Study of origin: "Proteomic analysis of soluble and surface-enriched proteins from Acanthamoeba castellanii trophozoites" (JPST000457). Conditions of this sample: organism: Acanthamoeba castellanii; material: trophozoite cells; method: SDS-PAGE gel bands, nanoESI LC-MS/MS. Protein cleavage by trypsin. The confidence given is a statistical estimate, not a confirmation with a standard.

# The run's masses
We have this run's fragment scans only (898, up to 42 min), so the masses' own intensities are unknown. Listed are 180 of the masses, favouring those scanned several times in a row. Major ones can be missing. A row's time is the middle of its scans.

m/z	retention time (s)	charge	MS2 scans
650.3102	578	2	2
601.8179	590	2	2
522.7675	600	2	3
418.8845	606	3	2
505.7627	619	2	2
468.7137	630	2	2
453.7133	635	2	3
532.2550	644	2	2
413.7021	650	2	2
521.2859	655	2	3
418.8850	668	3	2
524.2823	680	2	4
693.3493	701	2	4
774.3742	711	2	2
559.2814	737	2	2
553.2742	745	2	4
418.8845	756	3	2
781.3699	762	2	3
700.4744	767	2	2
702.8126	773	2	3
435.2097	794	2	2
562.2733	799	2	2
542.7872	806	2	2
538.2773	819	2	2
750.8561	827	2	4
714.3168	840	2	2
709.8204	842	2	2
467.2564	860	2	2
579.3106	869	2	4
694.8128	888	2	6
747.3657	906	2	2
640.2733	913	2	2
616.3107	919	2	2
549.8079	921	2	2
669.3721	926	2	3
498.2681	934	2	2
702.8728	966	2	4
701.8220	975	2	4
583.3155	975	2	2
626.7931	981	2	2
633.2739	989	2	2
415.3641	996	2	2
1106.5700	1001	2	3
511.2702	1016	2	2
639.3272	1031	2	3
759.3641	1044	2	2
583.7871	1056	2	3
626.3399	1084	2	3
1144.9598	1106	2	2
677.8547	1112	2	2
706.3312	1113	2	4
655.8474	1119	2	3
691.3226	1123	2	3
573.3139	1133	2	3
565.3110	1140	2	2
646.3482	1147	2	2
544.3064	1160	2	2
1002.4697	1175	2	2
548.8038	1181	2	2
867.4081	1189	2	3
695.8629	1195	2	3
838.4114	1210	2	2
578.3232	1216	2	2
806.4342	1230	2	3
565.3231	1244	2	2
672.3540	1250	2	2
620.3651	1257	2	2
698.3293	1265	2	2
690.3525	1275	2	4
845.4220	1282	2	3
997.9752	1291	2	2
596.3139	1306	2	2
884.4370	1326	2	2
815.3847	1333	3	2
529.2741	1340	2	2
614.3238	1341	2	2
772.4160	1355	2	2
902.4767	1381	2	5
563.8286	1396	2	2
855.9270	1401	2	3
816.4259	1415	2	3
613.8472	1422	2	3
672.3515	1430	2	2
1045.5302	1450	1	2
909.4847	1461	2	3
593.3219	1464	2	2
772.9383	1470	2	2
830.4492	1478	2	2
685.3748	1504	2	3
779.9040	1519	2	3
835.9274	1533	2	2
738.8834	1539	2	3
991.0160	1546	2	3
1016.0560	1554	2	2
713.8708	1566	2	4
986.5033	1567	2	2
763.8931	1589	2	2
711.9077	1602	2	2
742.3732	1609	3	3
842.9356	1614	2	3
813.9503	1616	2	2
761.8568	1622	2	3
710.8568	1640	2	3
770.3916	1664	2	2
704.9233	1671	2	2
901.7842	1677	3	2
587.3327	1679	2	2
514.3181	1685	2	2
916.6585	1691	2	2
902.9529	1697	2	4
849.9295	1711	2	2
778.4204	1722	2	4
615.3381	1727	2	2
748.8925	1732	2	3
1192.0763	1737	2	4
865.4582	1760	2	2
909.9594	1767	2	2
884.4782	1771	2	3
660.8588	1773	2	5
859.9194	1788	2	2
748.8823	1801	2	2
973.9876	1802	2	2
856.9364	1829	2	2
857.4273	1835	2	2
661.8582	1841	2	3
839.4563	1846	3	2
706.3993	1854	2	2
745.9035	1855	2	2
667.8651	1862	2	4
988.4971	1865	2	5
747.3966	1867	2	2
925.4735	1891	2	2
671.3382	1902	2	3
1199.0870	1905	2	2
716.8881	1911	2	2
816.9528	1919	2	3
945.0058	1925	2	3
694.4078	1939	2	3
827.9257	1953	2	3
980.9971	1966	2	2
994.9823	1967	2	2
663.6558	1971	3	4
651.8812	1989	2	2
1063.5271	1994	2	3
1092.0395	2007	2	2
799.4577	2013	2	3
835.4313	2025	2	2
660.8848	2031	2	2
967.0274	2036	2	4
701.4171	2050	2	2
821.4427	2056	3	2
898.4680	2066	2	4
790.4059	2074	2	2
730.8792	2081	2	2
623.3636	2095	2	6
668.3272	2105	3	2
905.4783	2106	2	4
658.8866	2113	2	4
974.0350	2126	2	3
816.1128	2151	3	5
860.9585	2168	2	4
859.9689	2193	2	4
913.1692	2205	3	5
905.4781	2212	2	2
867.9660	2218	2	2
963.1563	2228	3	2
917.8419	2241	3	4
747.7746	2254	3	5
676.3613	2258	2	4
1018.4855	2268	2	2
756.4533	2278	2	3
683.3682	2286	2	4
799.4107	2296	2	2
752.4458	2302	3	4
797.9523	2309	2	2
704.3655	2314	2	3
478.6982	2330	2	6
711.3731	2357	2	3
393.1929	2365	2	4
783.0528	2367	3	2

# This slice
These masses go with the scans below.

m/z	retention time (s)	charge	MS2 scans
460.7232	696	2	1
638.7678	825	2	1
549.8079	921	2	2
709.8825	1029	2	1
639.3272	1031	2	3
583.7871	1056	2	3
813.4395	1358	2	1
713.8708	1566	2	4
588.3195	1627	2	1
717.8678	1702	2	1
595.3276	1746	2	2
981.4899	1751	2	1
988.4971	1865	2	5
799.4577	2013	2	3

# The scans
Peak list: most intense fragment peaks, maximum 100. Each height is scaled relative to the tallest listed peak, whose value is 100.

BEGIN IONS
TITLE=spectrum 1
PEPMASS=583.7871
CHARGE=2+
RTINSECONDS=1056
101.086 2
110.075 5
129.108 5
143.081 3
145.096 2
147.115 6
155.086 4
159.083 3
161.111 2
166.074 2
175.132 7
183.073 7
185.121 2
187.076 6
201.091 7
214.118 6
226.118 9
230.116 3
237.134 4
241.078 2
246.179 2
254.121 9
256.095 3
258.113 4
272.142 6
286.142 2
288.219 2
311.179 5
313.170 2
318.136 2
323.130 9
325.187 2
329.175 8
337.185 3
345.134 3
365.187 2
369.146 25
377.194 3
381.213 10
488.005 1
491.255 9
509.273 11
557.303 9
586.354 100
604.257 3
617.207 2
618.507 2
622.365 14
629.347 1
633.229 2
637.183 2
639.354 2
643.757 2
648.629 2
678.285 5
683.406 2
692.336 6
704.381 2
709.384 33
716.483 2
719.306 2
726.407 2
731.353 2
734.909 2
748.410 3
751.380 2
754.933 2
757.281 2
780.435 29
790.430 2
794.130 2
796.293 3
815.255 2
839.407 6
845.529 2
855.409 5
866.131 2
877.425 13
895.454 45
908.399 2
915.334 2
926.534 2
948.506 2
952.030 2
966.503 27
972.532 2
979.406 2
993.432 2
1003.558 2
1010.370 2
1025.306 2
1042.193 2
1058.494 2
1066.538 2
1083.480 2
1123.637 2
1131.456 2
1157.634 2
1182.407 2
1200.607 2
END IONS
Hits:
1) EAADASLQAYK (0.99)
Ion assignments: y1 = 147.115; b2-H2O = 183.073; b2 = 201.091; b4-H2O = 369.146; y3 = 381.213; y4 = 509.273; y5 = 622.365; y6 = 709.384; y7 = 780.435; b9-H2O = 839.407; y8-H2O = 877.425; y8 = 895.454; y9 = 966.503

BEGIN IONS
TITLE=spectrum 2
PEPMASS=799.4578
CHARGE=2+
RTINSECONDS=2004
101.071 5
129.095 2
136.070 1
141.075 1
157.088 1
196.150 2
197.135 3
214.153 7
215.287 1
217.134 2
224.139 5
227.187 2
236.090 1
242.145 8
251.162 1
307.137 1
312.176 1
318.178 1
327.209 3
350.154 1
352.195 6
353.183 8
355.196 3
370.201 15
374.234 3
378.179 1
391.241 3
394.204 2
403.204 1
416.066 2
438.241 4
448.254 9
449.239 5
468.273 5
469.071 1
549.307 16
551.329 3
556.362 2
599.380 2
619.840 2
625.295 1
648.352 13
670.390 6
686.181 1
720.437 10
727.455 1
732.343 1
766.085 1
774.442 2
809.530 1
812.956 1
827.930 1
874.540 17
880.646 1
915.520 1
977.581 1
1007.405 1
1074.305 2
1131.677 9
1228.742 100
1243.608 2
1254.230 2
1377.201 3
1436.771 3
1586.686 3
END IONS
Hits:
1) QLQPSGLLLVTGPFK (0.90)
Ion assignments: a1 = 101.071; a2 = 214.153; b2-H2O = 224.139; b3-H2O = 352.195; b3-NH3 = 353.183; internal PSGL = 355.196; y3 = 391.241; y4 = 448.254; y5 = 549.307; y13-NH3²⁺ = 670.390; y8 = 874.540; y11 = 1131.677; y12 = 1228.742

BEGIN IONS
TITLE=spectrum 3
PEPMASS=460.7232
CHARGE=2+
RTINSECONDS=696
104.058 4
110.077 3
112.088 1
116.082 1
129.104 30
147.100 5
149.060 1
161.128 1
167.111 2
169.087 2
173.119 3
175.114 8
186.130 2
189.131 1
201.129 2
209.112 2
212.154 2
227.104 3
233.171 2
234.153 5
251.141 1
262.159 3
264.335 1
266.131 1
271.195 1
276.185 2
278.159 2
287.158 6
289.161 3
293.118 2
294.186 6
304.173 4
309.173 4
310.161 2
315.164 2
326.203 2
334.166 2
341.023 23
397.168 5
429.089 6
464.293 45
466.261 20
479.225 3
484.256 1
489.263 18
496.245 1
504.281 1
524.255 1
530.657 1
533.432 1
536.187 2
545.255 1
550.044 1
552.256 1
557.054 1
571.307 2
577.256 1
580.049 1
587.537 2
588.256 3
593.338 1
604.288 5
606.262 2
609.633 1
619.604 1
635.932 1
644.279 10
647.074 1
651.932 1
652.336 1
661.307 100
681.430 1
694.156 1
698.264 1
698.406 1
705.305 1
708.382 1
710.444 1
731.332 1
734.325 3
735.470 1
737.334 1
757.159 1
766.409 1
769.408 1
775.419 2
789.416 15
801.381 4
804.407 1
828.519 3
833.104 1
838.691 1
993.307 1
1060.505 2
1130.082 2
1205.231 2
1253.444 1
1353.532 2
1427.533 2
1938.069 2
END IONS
Hits:
1) MKGDYHR(me) (0.90)
Ion assignments: y1 = 189.131; y2-NH3 = 309.173; y3 = 489.263; b5-H2O = 577.256; y4 = 604.288; y5-NH3 = 644.279; y5 = 661.307; y6 = 789.416

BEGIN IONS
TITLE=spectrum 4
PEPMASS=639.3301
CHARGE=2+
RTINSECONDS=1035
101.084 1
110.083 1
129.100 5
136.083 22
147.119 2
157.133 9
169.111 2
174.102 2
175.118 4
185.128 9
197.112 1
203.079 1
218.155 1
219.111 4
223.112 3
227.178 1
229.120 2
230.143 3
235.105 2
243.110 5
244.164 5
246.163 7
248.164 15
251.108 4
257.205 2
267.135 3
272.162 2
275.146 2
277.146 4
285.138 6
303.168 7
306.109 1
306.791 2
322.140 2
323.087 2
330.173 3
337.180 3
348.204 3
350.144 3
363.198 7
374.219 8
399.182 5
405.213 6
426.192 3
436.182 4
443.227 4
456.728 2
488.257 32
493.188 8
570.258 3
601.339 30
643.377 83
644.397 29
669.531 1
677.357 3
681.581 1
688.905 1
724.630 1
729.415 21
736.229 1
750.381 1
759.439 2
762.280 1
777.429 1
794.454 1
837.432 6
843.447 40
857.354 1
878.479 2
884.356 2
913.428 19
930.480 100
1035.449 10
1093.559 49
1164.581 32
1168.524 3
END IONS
Hits:
1) IAYSNQLNQAR (0.99)
Ion assignments: a2 = 157.133; y1 = 175.118; b2 = 185.128; internal NQ = 243.110; internal AYS = 322.140; y3 = 374.219; internal AYSN = 436.182; internal SNQL = 443.227; y8-H2O²⁺ = 456.728; y4 = 488.257; y5 = 601.339; y7 = 843.447; y8 = 930.480; y9 = 1093.559; y10 = 1164.581

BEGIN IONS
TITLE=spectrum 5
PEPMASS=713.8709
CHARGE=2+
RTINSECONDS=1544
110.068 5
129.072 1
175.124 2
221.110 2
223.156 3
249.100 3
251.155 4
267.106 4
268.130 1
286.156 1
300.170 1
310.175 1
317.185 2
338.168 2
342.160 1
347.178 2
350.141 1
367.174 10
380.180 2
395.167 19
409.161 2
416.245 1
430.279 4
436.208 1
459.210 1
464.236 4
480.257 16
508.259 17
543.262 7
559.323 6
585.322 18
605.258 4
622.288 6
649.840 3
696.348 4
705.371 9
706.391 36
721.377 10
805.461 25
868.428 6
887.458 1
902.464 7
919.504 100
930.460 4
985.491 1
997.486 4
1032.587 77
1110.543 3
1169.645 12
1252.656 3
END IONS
Hits: unknown

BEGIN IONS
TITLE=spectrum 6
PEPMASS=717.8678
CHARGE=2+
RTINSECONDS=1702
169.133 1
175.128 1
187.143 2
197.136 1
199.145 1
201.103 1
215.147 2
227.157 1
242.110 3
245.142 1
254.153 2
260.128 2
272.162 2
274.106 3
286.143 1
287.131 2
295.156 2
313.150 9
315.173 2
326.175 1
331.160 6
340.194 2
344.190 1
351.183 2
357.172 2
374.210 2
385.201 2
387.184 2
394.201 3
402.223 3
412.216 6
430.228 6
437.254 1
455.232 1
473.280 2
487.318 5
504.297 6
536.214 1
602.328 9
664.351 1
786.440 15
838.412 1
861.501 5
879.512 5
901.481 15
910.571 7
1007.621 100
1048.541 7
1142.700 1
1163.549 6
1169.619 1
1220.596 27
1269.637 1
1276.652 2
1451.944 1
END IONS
Hits:
1) LTGDFDALD(me)IANR (0.85)
2) LTGDFDALDIANR(me) (0.05)
Localization is not certain.
Ion assignments for the first candidate: a2 = 187.143; b3-H2O = 254.153; b3 = 272.162; b4 = 387.184; y4 = 473.280; y5 = 602.328; y7 = 786.440; y8 = 901.481; y9 = 1048.541; y10 = 1163.549; y11 = 1220.596

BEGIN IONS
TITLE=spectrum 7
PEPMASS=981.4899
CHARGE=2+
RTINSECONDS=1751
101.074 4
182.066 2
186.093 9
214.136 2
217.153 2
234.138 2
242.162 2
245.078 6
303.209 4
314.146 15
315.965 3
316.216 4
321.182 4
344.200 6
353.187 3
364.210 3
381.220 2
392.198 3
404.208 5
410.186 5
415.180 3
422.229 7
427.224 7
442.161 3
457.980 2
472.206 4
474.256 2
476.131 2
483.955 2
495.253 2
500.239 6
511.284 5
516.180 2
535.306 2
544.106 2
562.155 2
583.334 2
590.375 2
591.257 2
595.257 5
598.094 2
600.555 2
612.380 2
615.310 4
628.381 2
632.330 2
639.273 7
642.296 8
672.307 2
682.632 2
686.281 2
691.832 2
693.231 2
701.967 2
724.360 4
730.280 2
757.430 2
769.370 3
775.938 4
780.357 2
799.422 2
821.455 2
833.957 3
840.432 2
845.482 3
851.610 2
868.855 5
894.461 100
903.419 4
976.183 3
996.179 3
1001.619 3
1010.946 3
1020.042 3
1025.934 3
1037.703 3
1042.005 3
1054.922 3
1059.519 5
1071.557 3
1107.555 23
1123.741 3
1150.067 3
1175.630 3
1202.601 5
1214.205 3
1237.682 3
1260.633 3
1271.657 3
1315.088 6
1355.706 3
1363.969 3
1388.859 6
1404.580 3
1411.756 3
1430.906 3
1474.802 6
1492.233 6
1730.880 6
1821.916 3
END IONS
Hits:
1) GQQLADELNVPFVETSSK (0.90)
Ion assignments: b3 = 314.146; y3 = 321.182; internal VPF = 344.200; y4-H2O = 404.208; y4 = 422.229; b4 = 427.224; internal DELN = 472.206; y6-H2O = 632.330; y13-NH3²⁺ = 724.360; y8 = 894.461; y10 = 1107.555

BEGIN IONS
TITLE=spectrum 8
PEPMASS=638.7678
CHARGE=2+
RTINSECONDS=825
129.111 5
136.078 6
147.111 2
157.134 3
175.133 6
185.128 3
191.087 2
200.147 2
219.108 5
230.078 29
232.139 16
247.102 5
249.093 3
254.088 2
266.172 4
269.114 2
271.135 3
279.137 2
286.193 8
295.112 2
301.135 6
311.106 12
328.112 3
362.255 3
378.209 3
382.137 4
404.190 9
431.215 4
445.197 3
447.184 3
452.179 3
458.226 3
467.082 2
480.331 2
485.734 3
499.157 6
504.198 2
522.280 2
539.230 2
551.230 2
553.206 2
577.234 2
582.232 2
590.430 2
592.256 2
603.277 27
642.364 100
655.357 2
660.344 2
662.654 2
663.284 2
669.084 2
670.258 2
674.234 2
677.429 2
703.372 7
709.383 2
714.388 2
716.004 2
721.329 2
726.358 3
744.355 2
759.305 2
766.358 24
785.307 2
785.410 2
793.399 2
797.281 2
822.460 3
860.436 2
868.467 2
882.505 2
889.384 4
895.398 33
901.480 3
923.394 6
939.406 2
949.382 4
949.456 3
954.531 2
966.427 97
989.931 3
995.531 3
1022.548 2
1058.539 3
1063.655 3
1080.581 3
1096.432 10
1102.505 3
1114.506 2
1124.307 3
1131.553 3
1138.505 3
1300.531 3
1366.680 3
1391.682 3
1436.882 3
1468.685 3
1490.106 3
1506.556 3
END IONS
Hits:
1) YM(ox)AEYAQGDGR (0.95)
Ion assignments: immonium Y = 136.078; internal GDG = 230.078; y2 = 232.139; b2 = 311.106; b3 = 382.137; y4 = 404.190; b4-CH4SO = 447.184; y6 = 603.277; y7 = 766.358; y8 = 895.398; y9 = 966.427; y10-NH3 = 1096.432

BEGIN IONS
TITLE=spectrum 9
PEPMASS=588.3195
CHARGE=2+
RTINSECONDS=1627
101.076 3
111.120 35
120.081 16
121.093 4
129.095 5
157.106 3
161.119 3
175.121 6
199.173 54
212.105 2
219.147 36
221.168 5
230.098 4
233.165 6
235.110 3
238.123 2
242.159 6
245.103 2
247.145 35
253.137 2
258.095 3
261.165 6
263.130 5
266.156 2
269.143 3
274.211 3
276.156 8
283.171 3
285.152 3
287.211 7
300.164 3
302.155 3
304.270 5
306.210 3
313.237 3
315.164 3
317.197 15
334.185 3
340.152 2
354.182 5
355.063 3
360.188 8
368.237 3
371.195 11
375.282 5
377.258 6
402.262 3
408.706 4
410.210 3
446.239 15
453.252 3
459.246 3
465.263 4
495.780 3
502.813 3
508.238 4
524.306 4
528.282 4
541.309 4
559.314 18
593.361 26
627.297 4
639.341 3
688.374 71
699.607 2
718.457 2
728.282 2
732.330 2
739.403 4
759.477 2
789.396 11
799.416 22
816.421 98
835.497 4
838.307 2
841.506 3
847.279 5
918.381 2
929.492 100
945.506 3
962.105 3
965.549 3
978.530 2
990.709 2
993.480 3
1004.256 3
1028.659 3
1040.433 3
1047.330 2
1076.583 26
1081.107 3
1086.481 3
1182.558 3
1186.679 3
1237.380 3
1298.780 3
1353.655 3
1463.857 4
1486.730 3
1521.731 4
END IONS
Hits:
1) VFLQELEAAR (0.99)
Ion assignments: immonium F = 120.081; y1 = 175.121; a2 = 219.147; b2 = 247.145; y3-NH3 = 300.164; y3 = 317.197; internal LQE = 371.195; y4 = 446.239; y8²⁺ = 465.263; y5-H2O = 541.309; y5 = 559.314; y6 = 688.374; y7-NH3 = 799.416; y7 = 816.421; y8 = 929.492; y9 = 1076.583

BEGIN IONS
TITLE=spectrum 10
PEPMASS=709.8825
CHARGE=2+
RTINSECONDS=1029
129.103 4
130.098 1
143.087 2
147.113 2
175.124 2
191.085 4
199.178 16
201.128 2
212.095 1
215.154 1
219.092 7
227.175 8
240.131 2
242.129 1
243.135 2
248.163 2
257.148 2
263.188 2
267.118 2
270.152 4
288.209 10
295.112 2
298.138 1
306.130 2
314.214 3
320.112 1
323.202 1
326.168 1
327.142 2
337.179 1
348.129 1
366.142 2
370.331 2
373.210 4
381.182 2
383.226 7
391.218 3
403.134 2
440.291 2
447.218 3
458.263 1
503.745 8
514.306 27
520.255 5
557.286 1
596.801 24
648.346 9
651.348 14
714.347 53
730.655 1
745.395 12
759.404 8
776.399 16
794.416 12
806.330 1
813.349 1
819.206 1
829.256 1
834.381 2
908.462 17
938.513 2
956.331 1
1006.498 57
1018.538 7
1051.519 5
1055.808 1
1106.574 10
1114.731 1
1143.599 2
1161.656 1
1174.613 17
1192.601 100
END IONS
Hits:
1) IISSIEQKEE(me)TK (0.90)
Ion assignments: y1-H2O = 129.103; y1 = 147.113; a2 = 199.178; b2 = 227.175; y2 = 248.163; y3-H2O = 373.210; b4-H2O = 383.226; y3 = 391.218; y4 = 520.255; y10²⁺ = 596.801; y5 = 648.346; y8 = 1018.538; y10-H2O = 1174.613; y10 = 1192.601

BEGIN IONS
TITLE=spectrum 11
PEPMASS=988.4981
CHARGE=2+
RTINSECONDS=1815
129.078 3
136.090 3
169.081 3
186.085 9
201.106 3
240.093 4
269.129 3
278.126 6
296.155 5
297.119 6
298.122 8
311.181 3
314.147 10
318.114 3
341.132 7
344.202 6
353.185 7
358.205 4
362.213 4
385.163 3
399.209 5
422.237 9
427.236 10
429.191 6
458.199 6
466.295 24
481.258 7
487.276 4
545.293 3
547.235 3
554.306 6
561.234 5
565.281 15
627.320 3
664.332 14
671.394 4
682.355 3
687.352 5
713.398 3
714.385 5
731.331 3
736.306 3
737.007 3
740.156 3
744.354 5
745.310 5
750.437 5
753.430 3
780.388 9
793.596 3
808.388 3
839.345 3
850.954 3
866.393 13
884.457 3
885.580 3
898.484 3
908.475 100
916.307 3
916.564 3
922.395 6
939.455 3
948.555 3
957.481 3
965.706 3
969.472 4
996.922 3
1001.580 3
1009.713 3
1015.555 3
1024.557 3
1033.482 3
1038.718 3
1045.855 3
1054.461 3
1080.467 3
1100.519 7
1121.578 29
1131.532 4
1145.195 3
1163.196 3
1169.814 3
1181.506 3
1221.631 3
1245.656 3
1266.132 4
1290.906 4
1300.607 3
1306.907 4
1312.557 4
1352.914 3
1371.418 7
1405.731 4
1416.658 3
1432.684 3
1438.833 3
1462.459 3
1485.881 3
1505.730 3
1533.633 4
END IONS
Hits:
1) GQQLADELNVPFVE(me)TSSK (0.35)
Ion assignments: b2 = 186.085; b3-NH3 = 297.119; b3 = 314.147; b4 = 427.236; y5 = 565.281; y12²⁺ = 682.355; y8 = 908.475; b9 = 969.472; y10 = 1121.578

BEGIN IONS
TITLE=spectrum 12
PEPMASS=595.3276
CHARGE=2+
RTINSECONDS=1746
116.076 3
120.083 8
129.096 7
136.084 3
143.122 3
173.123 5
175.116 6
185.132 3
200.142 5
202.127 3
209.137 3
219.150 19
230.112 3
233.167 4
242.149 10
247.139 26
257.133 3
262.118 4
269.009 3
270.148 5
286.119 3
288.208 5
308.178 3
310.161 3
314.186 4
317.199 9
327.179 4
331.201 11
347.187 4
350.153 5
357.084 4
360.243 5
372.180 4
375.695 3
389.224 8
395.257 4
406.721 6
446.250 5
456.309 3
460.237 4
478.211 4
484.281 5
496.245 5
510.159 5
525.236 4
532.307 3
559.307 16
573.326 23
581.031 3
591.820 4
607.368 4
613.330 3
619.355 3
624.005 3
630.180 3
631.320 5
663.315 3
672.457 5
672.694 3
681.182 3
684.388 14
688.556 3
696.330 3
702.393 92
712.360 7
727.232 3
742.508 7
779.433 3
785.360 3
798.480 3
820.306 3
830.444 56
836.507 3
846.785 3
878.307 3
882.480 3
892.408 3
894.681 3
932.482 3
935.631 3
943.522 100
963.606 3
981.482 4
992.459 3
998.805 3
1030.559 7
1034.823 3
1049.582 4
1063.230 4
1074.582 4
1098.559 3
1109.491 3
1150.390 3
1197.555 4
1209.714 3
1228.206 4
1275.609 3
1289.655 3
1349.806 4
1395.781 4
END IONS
Against scan 9, this peptide measures about 14.02 Da heavier. The peaks in common include scan 9's b2, y1 and y3. Shifted by that mass: that scan's y7 to 830.444, y8 to 943.522.
Hits:
1) VFLQE(me)LEAAR (0.50)
2) VFLQELE(me)AAR (0.15)
Localization is not certain.
Ion assignments for the first candidate: immonium F = 120.083; y1 = 175.116; a2 = 219.150; b2 = 247.139; y3 = 317.199; y7-H2O²⁺ = 406.721; b5-H2O = 613.330; y7 = 830.444; y8 = 943.522

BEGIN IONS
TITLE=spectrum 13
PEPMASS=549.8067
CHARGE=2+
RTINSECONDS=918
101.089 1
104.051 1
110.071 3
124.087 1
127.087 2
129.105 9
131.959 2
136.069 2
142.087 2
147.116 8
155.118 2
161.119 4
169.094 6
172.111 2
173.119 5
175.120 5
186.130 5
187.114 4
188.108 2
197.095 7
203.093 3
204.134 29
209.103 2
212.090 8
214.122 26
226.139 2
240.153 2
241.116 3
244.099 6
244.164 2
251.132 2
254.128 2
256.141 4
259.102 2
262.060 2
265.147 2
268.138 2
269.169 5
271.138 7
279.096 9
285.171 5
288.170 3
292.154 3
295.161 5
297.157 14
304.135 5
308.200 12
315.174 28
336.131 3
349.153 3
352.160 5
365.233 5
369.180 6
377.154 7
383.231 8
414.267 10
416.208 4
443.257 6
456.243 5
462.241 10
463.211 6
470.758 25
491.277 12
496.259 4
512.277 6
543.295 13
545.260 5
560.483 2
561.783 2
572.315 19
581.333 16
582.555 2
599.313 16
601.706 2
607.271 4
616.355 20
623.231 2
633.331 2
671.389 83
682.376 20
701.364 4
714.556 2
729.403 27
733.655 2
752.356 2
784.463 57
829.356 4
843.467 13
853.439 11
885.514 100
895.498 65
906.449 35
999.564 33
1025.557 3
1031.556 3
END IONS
Hits:
1) VNTLVRPDGK (0.99)
Ion assignments: y1 = 147.116; b2-NH3 = 197.095; y2 = 204.134; b2 = 214.122; b3-H2O = 297.157; y4 = 416.208; y8²⁺ = 443.257; y9-H2O²⁺ = 491.277; y5 = 572.315; y6 = 671.389; y7 = 784.463; y8 = 885.514; b8 = 895.498; y9 = 999.564

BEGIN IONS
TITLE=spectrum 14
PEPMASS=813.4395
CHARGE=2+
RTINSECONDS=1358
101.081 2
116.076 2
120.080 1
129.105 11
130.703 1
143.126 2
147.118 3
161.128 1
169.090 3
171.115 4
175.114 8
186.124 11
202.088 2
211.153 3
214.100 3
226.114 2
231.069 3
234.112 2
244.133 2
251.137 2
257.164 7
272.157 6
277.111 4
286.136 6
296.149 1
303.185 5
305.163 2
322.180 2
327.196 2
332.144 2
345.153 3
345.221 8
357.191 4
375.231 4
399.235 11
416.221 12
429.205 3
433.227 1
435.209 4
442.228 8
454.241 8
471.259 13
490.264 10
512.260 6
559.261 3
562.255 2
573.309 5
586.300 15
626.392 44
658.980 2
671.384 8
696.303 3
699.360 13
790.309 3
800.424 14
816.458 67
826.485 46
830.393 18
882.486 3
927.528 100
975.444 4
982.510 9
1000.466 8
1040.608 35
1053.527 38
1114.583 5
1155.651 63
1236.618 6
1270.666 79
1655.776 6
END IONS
Hits:
1) VAGKDDITGE(me)PLIQR (0.90)
Ion assignments: b2 = 171.115; internal GK = 186.124; internal AGK = 257.164; y3-NH3 = 399.235; b5 = 471.259; y5 = 626.392; b7 = 699.360; b8 = 800.424; y7 = 826.485; y8 = 927.528; y9 = 1040.608; y10 = 1155.651; y11 = 1270.666

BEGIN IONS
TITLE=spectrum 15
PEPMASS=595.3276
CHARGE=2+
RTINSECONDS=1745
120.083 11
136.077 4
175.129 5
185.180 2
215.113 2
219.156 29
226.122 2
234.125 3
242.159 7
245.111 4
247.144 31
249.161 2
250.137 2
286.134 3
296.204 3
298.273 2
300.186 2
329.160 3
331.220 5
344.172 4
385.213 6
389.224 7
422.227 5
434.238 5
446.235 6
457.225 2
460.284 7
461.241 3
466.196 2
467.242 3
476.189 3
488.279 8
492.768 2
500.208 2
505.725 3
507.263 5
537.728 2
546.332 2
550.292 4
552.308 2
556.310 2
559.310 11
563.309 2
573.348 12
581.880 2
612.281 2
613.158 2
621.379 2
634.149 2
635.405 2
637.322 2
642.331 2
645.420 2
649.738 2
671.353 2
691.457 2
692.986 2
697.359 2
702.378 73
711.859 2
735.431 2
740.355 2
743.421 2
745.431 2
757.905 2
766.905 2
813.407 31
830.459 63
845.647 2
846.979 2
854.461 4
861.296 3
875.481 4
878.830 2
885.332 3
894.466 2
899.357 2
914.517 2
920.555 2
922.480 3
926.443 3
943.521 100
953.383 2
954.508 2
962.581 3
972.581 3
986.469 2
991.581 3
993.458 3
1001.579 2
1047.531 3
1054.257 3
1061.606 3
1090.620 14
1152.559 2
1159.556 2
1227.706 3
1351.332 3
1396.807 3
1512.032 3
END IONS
Hits:
1) VFLQE(me)LEAAR (0.30)
Ion assignments: immonium F = 120.083; b2 = 247.144; y4 = 446.235; internal E(me)LEA = 457.225; b4 = 488.279; y5 = 559.310; y6 = 702.378; y7-NH3 = 813.407; y8 = 943.521

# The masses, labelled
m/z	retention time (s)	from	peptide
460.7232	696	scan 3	MKGDYHR(me)
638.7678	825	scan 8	YM(ox)AEYAQGDGR
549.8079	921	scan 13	VNTLVRPDGK
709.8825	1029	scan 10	IISSIEQKEE(me)TK
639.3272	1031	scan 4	IAYSNQLNQAR
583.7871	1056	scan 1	EAADASLQAYK
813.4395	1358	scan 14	VAGKDDITGE(me)PLIQR
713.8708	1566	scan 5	not assigned
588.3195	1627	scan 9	VFLQELEAAR
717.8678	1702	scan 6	LTGDFDALD(me)IANR (site uncertain)
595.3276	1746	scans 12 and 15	VFLQE(me)LEAAR (uncertain)
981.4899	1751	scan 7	GQQLADELNVPFVETSSK
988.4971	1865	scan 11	GQQLADELNVPFVE(me)TSSK (only a guess)
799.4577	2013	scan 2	QLQPSGLLLVTGPFK